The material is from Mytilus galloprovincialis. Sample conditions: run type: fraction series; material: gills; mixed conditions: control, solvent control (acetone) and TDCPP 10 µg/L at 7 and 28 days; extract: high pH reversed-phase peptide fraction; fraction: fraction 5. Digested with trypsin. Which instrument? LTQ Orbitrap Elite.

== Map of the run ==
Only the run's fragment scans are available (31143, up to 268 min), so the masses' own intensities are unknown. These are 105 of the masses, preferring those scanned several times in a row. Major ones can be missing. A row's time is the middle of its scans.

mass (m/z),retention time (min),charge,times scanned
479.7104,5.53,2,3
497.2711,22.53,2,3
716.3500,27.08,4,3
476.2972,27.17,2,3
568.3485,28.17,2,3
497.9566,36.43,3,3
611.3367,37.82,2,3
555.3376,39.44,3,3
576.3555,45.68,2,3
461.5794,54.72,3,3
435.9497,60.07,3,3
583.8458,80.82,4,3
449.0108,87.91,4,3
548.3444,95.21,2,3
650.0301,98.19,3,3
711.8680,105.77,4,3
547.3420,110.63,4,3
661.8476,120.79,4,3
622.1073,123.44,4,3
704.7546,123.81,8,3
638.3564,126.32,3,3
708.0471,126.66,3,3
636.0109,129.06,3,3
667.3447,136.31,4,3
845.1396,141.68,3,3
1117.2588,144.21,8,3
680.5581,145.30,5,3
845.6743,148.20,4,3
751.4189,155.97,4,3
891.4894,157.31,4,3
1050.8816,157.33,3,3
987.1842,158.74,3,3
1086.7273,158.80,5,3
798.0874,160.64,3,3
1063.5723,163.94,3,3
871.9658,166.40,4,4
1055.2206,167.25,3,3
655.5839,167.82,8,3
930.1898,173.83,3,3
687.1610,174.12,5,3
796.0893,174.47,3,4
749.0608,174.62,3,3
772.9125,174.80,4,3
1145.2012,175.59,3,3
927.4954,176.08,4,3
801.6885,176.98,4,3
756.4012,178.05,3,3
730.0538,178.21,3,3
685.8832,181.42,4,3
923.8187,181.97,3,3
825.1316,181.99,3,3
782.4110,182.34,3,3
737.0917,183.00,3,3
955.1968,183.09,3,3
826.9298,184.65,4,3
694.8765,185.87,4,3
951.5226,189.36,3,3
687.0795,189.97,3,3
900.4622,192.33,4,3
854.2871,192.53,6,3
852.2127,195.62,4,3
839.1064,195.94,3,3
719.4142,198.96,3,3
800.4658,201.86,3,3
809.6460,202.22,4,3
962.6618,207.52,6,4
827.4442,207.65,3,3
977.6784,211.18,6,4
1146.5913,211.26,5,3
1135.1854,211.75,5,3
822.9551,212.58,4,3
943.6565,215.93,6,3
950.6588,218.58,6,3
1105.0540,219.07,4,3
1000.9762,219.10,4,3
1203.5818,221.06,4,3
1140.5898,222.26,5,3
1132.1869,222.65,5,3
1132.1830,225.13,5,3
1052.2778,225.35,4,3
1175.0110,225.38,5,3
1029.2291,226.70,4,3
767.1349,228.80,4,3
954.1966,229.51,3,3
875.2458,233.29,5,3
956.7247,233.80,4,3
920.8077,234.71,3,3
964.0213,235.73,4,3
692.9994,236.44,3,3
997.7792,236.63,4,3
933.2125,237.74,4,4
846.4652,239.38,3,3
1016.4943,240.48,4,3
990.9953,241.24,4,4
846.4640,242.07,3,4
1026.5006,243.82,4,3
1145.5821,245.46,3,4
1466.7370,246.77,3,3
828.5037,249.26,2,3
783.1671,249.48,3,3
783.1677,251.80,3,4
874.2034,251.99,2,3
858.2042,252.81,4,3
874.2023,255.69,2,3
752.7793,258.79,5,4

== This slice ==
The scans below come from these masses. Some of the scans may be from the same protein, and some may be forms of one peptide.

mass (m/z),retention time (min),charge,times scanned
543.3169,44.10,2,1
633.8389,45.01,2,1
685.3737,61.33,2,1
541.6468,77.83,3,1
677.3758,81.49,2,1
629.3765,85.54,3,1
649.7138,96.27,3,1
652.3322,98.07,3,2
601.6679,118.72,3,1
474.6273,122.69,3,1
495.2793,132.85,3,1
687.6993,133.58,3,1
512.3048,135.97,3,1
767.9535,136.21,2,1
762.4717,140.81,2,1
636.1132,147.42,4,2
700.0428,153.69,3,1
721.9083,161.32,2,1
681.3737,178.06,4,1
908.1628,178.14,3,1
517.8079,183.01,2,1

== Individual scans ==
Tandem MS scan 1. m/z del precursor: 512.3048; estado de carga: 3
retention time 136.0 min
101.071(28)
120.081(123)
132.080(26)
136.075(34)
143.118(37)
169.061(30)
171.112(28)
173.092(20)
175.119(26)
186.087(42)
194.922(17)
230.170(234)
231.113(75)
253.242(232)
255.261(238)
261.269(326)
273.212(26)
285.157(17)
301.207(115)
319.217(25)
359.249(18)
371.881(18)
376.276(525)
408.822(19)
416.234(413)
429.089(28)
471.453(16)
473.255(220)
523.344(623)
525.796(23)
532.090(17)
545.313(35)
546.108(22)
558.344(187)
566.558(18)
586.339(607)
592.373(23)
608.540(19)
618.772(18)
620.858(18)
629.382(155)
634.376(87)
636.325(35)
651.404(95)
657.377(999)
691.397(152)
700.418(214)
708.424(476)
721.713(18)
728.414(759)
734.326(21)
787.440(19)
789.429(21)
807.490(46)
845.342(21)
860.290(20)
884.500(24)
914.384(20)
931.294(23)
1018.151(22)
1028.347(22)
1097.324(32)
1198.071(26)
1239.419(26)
Leading candidate: [TMT6plex]-AN[Deamidated]GLAAVGQFK[TMT6plex] (0.99)
Annotation:
  657.377 b5
  728.414 b6
  523.344 y2
  586.339 b4
  376.276 y1
  708.424 y4
  416.234 b2
  230.170 intact tag
  473.255 b3
  700.418 a6
  558.344 a4
  629.382 a5
  691.397 y4-NH3
  120.081 imm(F)
  301.207 b1
  651.404 y3
  634.376 y3-NH3
  807.490 y5
  186.087 int. GQ
  143.118 int. GL-CO
  171.112 int. GL
  101.071 imm(Q)
  273.212 a1
  884.500 b8
  359.249 y1-NH3
  285.157 int. VGQ

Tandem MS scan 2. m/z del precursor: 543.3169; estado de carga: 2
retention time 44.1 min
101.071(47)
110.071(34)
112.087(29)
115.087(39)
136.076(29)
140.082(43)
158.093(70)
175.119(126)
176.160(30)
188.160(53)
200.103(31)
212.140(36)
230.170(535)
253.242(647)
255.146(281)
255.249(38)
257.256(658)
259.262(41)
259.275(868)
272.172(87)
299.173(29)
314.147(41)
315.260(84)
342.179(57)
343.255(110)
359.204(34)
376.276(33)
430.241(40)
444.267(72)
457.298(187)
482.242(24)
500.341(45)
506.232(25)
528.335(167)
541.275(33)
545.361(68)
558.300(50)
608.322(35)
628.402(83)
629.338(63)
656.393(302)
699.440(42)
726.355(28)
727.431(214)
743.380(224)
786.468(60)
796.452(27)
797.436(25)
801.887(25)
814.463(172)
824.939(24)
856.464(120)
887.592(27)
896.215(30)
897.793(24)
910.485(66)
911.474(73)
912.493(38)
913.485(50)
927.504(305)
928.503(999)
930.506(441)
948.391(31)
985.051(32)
Leading candidate: [TMT6plex]-LNAQASPR (0.99)
Annotation:
  230.170 intact tag
  656.393 b4
  255.146 y2-NH3
  743.380 y7
  727.431 b5
  457.298 b2
  814.463 b6
  528.335 b3
  175.119 y1
  343.255 b1
  272.172 y2
  315.260 a1
  628.402 a4
  158.093 y1-NH3
  629.338 y6
  786.468 a6
  342.179 y3-NH3
  558.300 y5
  101.071 imm(Q)
  500.341 a3
  699.440 a5
  314.147 int. NAQ
  430.241 y4
  359.204 y3
  541.275 y5-NH3
  112.087 imm(R-NH3)
  726.355 y7-NH3
  796.452 b6-H2O
  797.436 b6-NH3

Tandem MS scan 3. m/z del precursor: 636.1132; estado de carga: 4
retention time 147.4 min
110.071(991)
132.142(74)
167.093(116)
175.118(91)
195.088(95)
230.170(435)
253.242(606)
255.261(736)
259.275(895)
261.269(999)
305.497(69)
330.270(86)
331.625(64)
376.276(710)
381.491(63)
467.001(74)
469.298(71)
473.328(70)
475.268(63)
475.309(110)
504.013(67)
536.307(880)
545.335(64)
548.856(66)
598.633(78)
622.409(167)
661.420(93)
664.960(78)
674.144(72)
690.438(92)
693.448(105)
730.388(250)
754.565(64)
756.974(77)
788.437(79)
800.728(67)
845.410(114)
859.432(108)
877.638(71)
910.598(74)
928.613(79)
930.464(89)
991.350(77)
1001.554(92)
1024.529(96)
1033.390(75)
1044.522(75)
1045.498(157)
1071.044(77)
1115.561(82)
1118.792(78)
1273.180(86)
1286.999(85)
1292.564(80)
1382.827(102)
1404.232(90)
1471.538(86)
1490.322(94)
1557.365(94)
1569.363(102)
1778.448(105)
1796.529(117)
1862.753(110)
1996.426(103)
Leading candidate: [TMT6plex]-DLK[TMT6plex]LDNILLDAEGHC[Carbamidomethyl]K[TMT6plex] (0.90)
Annotation:
  110.071 imm(H)
  536.307 y2
  376.276 y1
  230.170 intact tag
  730.388 y4
  1045.498 y7
  859.432 y5
  930.464 y6

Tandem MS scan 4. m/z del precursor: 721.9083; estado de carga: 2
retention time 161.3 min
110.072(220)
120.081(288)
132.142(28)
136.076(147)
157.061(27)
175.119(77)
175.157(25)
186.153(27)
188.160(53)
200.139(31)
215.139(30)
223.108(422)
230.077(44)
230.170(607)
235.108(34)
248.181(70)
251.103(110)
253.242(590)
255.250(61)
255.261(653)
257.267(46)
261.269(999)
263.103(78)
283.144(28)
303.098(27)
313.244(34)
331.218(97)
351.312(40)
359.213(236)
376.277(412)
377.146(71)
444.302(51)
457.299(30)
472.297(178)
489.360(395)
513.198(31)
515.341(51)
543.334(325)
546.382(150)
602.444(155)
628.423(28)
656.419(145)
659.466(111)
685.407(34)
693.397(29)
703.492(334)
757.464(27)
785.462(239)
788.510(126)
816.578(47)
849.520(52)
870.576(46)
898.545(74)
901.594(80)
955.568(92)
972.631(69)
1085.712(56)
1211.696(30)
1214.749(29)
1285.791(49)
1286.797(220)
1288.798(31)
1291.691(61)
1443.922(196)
Leading candidate: SYFDNITILK[TMT6plex] (0.99)
Annotation:
  230.170 intact tag
  223.108 a2
  376.277 y1
  489.360 y2
  703.492 y4
  120.081 imm(F)
  602.444 y3
  136.076 imm(Y)
  251.103 b2
  377.146 int. FDN
  816.578 y5
  513.198 b4
  457.299 y6-NH3^2

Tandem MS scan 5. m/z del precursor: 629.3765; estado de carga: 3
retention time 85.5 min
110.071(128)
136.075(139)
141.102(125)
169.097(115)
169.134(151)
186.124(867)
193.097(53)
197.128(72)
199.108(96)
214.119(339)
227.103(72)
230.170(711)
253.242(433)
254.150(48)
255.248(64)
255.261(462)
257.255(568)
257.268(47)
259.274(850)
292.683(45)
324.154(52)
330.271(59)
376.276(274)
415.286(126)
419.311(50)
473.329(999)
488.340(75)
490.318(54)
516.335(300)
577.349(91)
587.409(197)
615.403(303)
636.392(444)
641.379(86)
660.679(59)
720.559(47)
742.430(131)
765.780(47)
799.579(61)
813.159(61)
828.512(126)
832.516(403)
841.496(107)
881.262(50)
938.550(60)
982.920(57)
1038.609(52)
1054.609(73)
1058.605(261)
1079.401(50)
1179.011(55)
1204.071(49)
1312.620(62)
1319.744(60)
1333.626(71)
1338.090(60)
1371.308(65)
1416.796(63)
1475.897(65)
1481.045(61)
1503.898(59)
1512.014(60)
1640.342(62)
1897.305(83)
Leading candidate: NVVTGK[TMT6plex]PEPVYPK[TMT6plex] (0.99)
Annotation:
  473.329 y2
  186.124 a2
  230.170 intact tag
  636.392 y3
  832.516 y5
  214.119 b2
  615.403 int. VTGK[TMT6plex]
  516.335 int. TGK[TMT6plex]
  376.276 y1
  1058.605 y7
  136.075 imm(Y)
  828.512 b6
  641.379 int. GK[TMT6plex]PE
  1054.609 b8
  324.154 int. PEP

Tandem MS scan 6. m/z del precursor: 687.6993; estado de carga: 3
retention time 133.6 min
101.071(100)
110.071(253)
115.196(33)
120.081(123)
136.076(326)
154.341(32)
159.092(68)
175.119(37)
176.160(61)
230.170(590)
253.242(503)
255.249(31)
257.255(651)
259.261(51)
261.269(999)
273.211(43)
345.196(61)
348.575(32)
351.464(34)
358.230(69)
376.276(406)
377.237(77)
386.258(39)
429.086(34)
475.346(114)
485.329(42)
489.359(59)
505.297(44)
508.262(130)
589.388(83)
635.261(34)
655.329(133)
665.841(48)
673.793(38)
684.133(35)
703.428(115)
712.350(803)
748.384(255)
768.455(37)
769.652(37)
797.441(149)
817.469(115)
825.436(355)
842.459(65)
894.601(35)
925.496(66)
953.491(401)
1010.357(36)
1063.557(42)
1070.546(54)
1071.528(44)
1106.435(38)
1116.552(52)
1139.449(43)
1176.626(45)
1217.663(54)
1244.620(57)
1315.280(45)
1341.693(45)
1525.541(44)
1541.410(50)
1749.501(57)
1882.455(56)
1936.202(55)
Leading candidate: [TMT6plex]-DYFGLQYQNNNVK[TMT6plex] (0.99)
Annotation:
  712.350 b4
  230.170 intact tag
  376.276 y1
  953.491 b6
  825.436 b5
  136.076 imm(Y)
  797.441 a5
  655.329 b3
  508.262 b2
  120.081 imm(F)
  703.428 y4
  817.469 y5
  475.346 y2
  101.071 imm(Q)
  589.388 y3
  925.496 a6
  345.196 b1
  1244.620 b8
  1116.552 b7

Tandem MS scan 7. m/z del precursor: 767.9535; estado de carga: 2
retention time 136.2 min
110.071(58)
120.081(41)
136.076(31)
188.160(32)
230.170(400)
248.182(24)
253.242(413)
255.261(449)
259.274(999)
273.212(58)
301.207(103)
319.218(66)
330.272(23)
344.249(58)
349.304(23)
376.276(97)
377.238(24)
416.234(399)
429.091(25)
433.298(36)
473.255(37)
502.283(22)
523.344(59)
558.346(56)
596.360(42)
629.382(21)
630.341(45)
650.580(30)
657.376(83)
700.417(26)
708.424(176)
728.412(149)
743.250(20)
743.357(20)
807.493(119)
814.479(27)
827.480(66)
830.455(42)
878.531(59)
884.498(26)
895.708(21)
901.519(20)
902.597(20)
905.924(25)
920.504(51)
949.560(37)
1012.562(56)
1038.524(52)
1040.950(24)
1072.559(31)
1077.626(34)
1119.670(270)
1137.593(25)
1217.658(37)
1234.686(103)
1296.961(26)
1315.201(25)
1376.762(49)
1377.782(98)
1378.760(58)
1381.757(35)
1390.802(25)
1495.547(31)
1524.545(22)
Same neutral mass as scan 1, in a different charge state and at about the same time. Recurring here: scan 1's b3, b5, b6, b8, y1, y2, y4 and y5.
Leading candidate: [TMT6plex]-AN[Deamidated]GLAAVGQFK[TMT6plex] (0.99)
Annotation:
  230.170 intact tag
  416.234 b2
  1119.670 y9
  708.424 y4
  728.412 b6
  807.493 y5
  1234.686 y10
  301.207 b1
  376.276 y1
  657.376 b5
  827.480 b7
  878.531 y6
  523.344 y2
  273.212 a1
  1012.562 b9
  120.081 imm(F)
  473.255 b3
  949.560 y7
  884.498 b8
  700.417 a6
  629.382 a5

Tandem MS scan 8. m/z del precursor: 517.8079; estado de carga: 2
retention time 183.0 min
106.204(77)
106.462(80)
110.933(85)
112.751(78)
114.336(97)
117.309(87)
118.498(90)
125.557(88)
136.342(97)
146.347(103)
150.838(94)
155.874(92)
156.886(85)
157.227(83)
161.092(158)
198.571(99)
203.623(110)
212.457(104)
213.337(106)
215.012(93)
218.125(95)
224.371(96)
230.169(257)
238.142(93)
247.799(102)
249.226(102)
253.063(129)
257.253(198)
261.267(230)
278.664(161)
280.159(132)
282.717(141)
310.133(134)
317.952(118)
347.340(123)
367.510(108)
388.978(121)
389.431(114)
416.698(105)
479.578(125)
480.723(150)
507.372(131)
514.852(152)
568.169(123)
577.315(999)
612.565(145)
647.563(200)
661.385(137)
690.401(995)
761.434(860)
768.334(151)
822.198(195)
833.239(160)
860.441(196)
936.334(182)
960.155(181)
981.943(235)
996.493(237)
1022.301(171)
Leading candidate: [TMT6plex]-AFELALAA (0.30) / another sequence or form (0.70)
Annotation:
  577.315 b3
  690.401 b4
  761.434 b5
  230.169 intact tag
  161.092 y2

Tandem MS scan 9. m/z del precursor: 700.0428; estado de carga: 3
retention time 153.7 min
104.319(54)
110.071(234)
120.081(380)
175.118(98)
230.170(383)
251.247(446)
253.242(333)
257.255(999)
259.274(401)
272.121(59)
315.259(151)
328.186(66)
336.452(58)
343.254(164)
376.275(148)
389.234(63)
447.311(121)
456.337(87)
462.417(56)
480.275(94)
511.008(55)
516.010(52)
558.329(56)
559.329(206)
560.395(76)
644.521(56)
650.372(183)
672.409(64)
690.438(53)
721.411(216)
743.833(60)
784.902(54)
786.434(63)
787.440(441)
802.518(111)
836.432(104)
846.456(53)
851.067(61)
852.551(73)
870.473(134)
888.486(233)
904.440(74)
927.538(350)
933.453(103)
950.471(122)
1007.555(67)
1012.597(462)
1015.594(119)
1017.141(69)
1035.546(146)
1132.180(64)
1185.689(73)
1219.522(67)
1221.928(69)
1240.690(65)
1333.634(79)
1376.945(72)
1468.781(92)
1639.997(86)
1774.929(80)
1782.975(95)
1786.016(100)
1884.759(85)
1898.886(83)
Leading candidate: [TMT6plex]-TVELDTFLNDAPIQHR (0.99)
Annotation:
  787.440 b5
  230.170 intact tag
  120.081 imm(F)
  110.071 imm(H)
  888.486 b6
  721.411 y6
  559.329 b3
  650.372 y5
  1035.546 b7
  870.473 b6-H2O
  950.471 y8
  836.432 y7
  933.453 y8-NH3
  175.118 y1
  1007.555 a7
  672.409 b4

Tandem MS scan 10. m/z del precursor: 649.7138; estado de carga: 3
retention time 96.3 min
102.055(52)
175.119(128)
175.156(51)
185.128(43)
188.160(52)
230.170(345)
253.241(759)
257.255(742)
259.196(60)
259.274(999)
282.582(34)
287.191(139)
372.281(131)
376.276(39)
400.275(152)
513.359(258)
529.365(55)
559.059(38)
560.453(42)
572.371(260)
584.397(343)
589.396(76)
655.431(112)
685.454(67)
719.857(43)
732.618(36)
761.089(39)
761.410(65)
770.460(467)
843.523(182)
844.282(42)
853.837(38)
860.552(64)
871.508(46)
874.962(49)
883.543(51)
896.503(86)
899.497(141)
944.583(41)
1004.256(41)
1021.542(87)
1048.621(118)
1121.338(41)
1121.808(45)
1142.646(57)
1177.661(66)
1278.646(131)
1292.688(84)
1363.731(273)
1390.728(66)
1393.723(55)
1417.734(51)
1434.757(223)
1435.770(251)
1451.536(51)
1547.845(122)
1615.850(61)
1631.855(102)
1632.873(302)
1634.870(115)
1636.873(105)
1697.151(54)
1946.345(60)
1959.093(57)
Leading candidate: unknown

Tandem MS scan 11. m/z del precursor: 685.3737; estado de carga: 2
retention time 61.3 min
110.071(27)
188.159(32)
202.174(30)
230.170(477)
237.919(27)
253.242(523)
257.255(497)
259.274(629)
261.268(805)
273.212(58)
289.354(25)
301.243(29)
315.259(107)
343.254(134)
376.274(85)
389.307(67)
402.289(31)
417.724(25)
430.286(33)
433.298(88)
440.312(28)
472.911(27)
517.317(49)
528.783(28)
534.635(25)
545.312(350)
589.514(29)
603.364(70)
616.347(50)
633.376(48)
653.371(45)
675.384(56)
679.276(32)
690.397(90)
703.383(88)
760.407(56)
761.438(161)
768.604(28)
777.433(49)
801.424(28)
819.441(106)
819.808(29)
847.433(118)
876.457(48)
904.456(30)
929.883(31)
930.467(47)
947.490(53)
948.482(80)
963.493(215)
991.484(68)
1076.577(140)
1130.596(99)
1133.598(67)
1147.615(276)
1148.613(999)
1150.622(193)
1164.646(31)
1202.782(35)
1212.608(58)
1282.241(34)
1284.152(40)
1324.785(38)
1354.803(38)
Leading candidate: [TMT6plex]-LSDASGSM[Oxidation]K[TMT6plex] (0.90)
Annotation:
  230.170 intact tag
  545.312 b3
  963.493 y8-CH4SO
  761.438 y6-CH4SO
  343.254 b1
  847.433 b7
  315.259 a1
  819.441 a7
  690.397 y5-CH4SO
  703.383 b5
  376.274 y1
  603.364 y4-CH4SO
  675.384 a5
  760.407 b6
  616.347 b4
  517.317 a3
  876.457 y7-CH4SO
  930.467 b8-CH4SO
  653.371 precursor-CH4SO^2
  430.286 b2
  402.289 a2

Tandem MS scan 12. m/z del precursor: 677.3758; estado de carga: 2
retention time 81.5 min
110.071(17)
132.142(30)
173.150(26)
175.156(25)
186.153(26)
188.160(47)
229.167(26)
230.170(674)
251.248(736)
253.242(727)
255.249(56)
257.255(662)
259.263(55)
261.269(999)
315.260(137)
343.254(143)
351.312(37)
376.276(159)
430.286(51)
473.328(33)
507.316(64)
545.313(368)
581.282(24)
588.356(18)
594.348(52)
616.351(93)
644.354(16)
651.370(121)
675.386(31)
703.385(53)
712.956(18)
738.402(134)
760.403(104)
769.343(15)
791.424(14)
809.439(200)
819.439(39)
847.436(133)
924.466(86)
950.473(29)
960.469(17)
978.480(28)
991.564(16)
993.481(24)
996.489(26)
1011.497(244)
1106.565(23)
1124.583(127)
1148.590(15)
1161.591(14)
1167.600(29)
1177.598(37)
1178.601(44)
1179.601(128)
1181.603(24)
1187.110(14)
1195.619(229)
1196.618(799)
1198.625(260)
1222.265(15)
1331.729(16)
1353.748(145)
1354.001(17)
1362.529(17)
Compared with scan 11, this peptide measures about 16.00 Da lighter. Recurring here: that scan's b1, b2, b3, b4, b5, b6, b7 and y1.
Leading candidate: [TMT6plex]-LSDASGSMK[TMT6plex] (0.99)
Annotation:
  230.170 intact tag
  545.313 b3
  1011.497 y8
  809.439 y6
  376.276 y1
  1353.748 precursor
  343.254 b1
  315.260 a1
  738.402 y5
  847.436 b7
  651.370 y4
  760.403 b6
  616.351 b4
  924.466 y7
  507.316 y2
  703.385 b5
  594.348 y3
  430.286 b2
  819.439 a7
  675.386 a5
  978.480 b8
  993.481 y8-H2O
  588.356 a4
  960.469 b8-H2O
  791.424 y6-H2O

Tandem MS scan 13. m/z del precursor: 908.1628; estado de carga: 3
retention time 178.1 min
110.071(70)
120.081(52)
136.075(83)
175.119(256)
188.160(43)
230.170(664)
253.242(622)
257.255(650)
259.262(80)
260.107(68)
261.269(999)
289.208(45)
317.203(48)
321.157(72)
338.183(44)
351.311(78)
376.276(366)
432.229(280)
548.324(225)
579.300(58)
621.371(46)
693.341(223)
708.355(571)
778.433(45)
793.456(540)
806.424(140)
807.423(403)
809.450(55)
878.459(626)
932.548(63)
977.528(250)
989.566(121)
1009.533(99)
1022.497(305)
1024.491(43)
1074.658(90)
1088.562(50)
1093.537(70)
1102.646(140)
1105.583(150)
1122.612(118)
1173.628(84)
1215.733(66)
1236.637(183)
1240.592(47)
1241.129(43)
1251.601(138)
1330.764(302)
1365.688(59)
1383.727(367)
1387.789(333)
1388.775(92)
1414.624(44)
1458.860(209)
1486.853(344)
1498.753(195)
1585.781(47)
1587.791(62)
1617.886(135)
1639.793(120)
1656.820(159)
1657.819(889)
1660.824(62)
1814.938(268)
Leading candidate: [TMT6plex]-DK[TMT6plex]TEGLLDGVMQVAVC[Carbamidomethyl]GDK[TMT6plex] (0.99)
Annotation:
  230.170 intact tag
  878.459 y6
  708.355 y4
  807.423 y5
  376.276 y1
  1486.853 b10
  1387.789 b9
  1330.764 b8
  977.528 y7
  548.324 y3
  1458.860 a10
  1236.637 y9
  1105.583 y8
  1102.646 b6
  1617.886 b11
  989.566 b5
  1074.658 a6
  1215.733 b7
  932.548 b4
  809.450 b11^2
  1088.562 y8-NH3
  317.203 a1

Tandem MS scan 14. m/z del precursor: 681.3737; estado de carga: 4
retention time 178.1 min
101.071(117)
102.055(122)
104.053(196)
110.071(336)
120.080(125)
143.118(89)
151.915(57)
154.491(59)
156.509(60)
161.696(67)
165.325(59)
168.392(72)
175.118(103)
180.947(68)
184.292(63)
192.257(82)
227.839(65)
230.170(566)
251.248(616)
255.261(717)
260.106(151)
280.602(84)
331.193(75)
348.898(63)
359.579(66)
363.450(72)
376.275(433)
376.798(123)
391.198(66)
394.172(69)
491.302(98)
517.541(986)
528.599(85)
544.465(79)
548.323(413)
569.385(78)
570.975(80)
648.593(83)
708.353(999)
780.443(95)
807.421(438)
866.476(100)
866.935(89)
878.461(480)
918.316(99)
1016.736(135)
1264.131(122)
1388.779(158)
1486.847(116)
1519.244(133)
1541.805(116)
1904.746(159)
The same neutral mass as scan 13, in a different charge state and at about the same time. Recurring here: scan 13's b10, y1, y3, y4, y5 and y6.
Leading candidate: [TMT6plex]-DK[TMT6plex]TEGLLDGVMQVAVC[Carbamidomethyl]GDK[TMT6plex] (0.90)
Annotation:
  708.353 y4
  230.170 intact tag
  878.461 y6
  807.421 y5
  376.275 y1
  548.323 y3
  104.053 imm(M)
  102.055 imm(E)
  101.071 imm(Q)
  1486.847 b10
  491.302 y2

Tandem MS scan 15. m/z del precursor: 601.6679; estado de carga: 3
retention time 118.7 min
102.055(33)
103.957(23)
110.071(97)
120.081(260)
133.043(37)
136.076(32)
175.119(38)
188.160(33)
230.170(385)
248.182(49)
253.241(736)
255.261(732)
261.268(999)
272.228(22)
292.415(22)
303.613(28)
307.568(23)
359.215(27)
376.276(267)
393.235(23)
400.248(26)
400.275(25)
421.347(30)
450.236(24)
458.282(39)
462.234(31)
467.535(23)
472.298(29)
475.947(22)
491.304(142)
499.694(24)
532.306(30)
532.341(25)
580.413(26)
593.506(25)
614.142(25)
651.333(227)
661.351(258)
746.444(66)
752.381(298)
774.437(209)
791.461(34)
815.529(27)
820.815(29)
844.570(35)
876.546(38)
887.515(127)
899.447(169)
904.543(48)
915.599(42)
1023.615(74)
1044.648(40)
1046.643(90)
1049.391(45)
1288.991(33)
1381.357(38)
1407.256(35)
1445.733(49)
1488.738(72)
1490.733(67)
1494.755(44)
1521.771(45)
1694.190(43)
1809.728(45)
Leading candidate: [TMT6plex]-YRELLFTC[Carbamidomethyl]DK[TMT6plex] (0.99)
Annotation:
  230.170 intact tag
  752.381 y4
  376.276 y1
  120.081 imm(F)
  661.351 b3-NH3
  651.333 y3
  774.437 b4-NH3
  899.447 y5
  491.304 y2
  887.515 b5-NH3
  904.543 b5
  876.546 a5
  133.043 imm(C(cam))
  791.461 b4
  102.055 imm(E)
  136.076 imm(Y)
  532.306 b2-NH3
  450.236 y5^2
  393.235 b1

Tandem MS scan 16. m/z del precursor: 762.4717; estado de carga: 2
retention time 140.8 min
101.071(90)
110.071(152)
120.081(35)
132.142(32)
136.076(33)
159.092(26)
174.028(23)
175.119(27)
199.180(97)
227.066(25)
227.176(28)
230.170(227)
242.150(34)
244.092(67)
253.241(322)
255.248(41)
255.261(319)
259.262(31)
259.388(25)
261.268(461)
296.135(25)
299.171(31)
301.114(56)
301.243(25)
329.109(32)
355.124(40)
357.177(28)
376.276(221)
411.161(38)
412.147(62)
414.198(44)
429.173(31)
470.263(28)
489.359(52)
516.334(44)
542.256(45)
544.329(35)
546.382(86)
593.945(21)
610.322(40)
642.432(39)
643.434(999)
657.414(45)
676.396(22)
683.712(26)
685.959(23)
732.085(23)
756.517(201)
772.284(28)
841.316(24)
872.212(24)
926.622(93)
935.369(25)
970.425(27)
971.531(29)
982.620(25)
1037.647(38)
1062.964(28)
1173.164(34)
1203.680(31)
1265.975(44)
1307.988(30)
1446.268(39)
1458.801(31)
Leading candidate: LLQDQGIIPGIK[TMT6plex] (0.99)
Annotation:
  643.434 y4
  230.170 intact tag
  376.276 y1
  756.517 y5
  199.180 a2
  926.622 y7
  101.071 imm(Q)
  546.382 y3
  301.114 int. DQG
  489.359 y2
  414.198 int. DQGI
  1037.647 y8-NH3
  429.173 int. QDQG
  299.171 int. QGI
  357.177 int. LQD
  470.263 b4
  227.176 b2

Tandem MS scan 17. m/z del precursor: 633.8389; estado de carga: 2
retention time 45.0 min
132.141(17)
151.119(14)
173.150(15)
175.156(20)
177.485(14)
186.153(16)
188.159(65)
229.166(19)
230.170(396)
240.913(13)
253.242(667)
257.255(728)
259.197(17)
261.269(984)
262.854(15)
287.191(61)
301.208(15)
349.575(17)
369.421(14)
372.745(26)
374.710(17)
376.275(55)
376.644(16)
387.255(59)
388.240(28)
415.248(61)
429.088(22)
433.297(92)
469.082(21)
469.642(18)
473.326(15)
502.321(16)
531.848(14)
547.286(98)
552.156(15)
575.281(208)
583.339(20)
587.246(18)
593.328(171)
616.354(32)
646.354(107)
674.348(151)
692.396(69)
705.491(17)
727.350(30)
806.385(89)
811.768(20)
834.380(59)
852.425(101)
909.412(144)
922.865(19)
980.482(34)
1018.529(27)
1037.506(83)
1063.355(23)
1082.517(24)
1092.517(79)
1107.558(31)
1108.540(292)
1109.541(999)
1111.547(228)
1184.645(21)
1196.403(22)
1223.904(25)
Leading candidate: [TMT6plex]-GQC[Carbamidomethyl]VC[Carbamidomethyl]GK[TMT6plex] (0.99)
Annotation:
  230.170 intact tag
  575.281 b3
  593.328 y3
  674.348 b4
  646.354 a4
  852.425 y5
  547.286 a3
  433.297 y2
  806.385 a5
  692.396 y4
  415.248 b2
  287.191 b1
  387.255 a2
  834.380 b5
  376.275 y1
  980.482 y6
  259.197 a1

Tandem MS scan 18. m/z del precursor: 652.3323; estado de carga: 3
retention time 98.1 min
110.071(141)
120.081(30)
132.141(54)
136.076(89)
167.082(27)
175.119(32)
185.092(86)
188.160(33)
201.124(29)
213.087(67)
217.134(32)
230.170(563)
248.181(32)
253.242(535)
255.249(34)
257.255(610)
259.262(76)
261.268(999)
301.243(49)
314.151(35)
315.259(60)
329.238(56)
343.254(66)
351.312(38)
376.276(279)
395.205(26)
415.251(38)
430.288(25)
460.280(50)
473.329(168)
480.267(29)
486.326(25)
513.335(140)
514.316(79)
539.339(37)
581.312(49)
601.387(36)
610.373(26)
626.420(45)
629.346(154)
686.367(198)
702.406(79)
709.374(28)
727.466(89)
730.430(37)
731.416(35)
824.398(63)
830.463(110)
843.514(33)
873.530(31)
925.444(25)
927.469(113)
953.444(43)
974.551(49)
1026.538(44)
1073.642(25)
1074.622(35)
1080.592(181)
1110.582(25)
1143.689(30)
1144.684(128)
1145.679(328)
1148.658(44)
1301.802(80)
Leading candidate: [TMT6plex]-YSTQDEYGTAAYK[TMT6plex] (0.90)
Annotation:
  230.170 intact tag
  376.276 y1
  136.076 imm(Y)
  824.398 b5
  581.312 b3
  953.444 b6
  539.339 y2
  480.267 b2
  709.374 b4
  610.373 y3
  925.444 a6

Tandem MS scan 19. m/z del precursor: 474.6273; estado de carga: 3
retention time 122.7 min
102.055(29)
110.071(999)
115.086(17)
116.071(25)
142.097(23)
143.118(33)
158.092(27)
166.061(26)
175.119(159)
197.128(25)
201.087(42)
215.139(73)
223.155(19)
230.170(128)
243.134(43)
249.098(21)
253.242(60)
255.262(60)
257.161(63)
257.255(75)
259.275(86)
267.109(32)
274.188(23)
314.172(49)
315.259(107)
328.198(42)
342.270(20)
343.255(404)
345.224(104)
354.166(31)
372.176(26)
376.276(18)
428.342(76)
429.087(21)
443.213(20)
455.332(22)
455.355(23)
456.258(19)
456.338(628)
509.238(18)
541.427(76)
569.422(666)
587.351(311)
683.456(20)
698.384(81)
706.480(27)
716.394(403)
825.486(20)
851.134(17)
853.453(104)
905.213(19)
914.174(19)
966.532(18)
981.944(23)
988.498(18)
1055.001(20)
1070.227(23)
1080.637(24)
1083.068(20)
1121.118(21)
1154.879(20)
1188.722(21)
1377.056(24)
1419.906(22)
Leading candidate: [TMT6plex]-IILHEIEAVR (0.99)
Annotation:
  110.071 imm(H)
  569.422 b3
  456.338 b2
  343.255 b1
  716.394 y6
  587.351 y5
  175.119 y1
  230.170 intact tag
  315.259 a1
  345.224 y3
  853.453 y7
  698.384 y6-H2O
  541.427 a3
  428.342 a2
  215.139 int. EI-CO
  257.161 y2-NH3
  314.172 int. IEA
  243.134 int. EI
  201.087 int. EA
  328.198 y3-NH3
  267.109 int. HE
  354.166 int. EIE-H2O
  102.055 imm(E)
  158.092 y1-NH3
  706.480 b4
  372.176 int. EIE
  274.188 y2
  249.098 int. HE-H2O
  443.213 int. EIEA
  456.258 y4-H2O
  509.238 int. HEIE
  966.532 y8

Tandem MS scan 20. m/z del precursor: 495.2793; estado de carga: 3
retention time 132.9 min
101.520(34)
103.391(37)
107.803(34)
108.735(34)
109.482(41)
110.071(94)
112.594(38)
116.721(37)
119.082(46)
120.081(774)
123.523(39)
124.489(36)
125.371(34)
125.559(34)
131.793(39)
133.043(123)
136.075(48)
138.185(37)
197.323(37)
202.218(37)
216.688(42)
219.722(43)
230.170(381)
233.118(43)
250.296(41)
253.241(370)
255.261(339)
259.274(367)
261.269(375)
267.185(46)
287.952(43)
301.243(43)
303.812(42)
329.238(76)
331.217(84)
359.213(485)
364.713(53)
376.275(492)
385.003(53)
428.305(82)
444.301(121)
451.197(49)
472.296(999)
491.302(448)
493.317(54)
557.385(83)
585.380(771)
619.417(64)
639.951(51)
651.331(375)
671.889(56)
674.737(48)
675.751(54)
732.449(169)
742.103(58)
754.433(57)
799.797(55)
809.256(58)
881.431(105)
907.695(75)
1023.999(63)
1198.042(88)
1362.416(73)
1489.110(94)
Compared with scan 15, the neutral mass is about 319.17 Da lighter. Recurring here: that scan's y1, y2 and y3. Moved by the same mass: that scan's b4 to 472.296 (b2 here), b5 to 585.380 (b3 here).
Leading candidate: [TMT6plex]-ELLFTC[Carbamidomethyl]DK[TMT6plex] (0.99)
Annotation:
  472.296 b2
  120.081 imm(F)
  585.380 b3
  376.275 y1
  359.213 b1
  491.302 y2
  230.170 intact tag
  651.331 y3
  732.449 b4
  133.043 imm(C(cam))
  444.301 a2
  881.431 y5-H2O
  331.217 a1
  557.385 a3

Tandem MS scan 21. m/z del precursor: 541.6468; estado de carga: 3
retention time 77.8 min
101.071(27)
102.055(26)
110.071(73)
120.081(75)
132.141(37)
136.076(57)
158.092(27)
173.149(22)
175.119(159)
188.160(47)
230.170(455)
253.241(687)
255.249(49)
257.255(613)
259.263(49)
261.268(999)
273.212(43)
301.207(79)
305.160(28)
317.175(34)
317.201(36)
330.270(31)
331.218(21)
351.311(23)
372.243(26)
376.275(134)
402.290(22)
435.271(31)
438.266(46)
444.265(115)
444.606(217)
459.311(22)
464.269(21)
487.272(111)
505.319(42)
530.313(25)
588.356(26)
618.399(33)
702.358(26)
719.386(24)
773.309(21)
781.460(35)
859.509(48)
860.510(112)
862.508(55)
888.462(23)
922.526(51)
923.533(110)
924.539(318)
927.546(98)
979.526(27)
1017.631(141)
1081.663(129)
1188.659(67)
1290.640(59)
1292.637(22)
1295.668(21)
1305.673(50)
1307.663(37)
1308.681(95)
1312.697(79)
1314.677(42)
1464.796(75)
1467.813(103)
Leading candidate: [TMT6plex]-AADSQK[TMT6plex]ELFR (0.90)
Annotation:
  230.170 intact tag
  175.119 y1
  487.272 b3
  301.207 b1
  120.081 imm(F)
  1188.659 b7
  273.212 a1
  435.271 y3
  305.160 y2-NH3
  101.071 imm(Q)
  158.092 y1-NH3
  102.055 imm(E)
  372.243 b2
  702.358 b5
  530.313 b6^2

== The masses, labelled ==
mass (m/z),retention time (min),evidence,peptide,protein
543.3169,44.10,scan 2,[TMT6plex]-LNAQASPR,DUF4590 domain-containing protein (A0A8B6GM98)
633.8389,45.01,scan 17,[TMT6plex]-GQC[Carbamidomethyl]VC[Carbamidomethyl]GK[TMT6plex],Integrin beta (A0A8B6D8N2)
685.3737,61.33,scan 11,[TMT6plex]-LSDASGSM[Oxidation]K[TMT6plex],Actin-modulator (A0A8B6D0L8)
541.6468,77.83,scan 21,[TMT6plex]-AADSQK[TMT6plex]ELFR,Actin-modulator (A0A8B6D0L8)
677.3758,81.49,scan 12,[TMT6plex]-LSDASGSMK[TMT6plex],Actin-modulator (A0A8B6D0L8)
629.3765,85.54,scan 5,NVVTGK[TMT6plex]PEPVYPK[TMT6plex],Anoctamin (A0A8B6EG45)
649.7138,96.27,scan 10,unknown,-
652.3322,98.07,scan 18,[TMT6plex]-YSTQDEYGTAAYK[TMT6plex],Actin-modulator (A0A8B6D0L8)
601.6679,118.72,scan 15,[TMT6plex]-YRELLFTC[Carbamidomethyl]DK[TMT6plex],Fructose-bisphosphate aldolase (A0A8B6BVI8)
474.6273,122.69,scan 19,[TMT6plex]-IILHEIEAVR,Anoctamin (A0A8B6EG45)
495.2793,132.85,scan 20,[TMT6plex]-ELLFTC[Carbamidomethyl]DK[TMT6plex],Fructose-bisphosphate aldolase (A0A8B6BVI8)
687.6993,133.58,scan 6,[TMT6plex]-DYFGLQYQNNNVK[TMT6plex],Erythrocyte membrane protein band 4.1 (A0A8B6FT17)
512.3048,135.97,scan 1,[TMT6plex]-AN[Deamidated]GLAAVGQFK[TMT6plex],Fructose-bisphosphate aldolase (A0A8B6BVI8)
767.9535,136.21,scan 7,[TMT6plex]-AN[Deamidated]GLAAVGQFK[TMT6plex],Fructose-bisphosphate aldolase (A0A8B6BVI8)
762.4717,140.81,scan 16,LLQDQGIIPGIK[TMT6plex],Fructose-bisphosphate aldolase (A0A8B6BVI8)
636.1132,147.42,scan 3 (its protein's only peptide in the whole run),[TMT6plex]-DLK[TMT6plex]LDNILLDAEGHC[Carbamidomethyl]K[TMT6plex],Protein kinase C (A0A8B6G9K9) (rests on one peptide)
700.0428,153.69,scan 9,[TMT6plex]-TVELDTFLNDAPIQHR,Actin-modulator (A0A8B6D0L8)
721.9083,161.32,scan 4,SYFDNITILK[TMT6plex],Actin-modulator (A0A8B6D0L8)
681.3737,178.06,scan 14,[TMT6plex]-DK[TMT6plex]TEGLLDGVMQVAVC[Carbamidomethyl]GDK[TMT6plex],Integrin beta (A0A8B6D8N2)
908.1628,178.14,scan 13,[TMT6plex]-DK[TMT6plex]TEGLLDGVMQVAVC[Carbamidomethyl]GDK[TMT6plex],Integrin beta (A0A8B6D8N2)
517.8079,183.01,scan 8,[TMT6plex]-AFELALAA (only a guess),"Actin-modulator (A0A8B6D0L8), if the peptide is right"

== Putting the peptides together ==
- Scans 1, 7, 15, 16 and 20: 4 peptides of Fructose-bisphosphate aldolase (MGAL_10B028849, A0A8B6BVI8). These scans cover residues 61-70, 99-110 and 336-346 of its 365 residues.
- Scans 4, 9, 11, 12, 18 and 21: 5 peptides of Actin-modulator (MGAL_10B002664, A0A8B6D0L8). These scans cover residues 100-128, 140-149 and 269-287 of its 367 residues. Scan 8 may belong here too.
- Scans 5 and 19: 2 peptides of Anoctamin (MGAL_10B083711, A0A8B6EG45). These scans cover residues 106-115 and 277-289 of its 657 residues.
- Scans 13, 14 and 17: 2 peptides of Integrin beta (MGAL_10B063818, A0A8B6D8N2). These scans cover residues 423-441 and 794-800 of its 993 residues.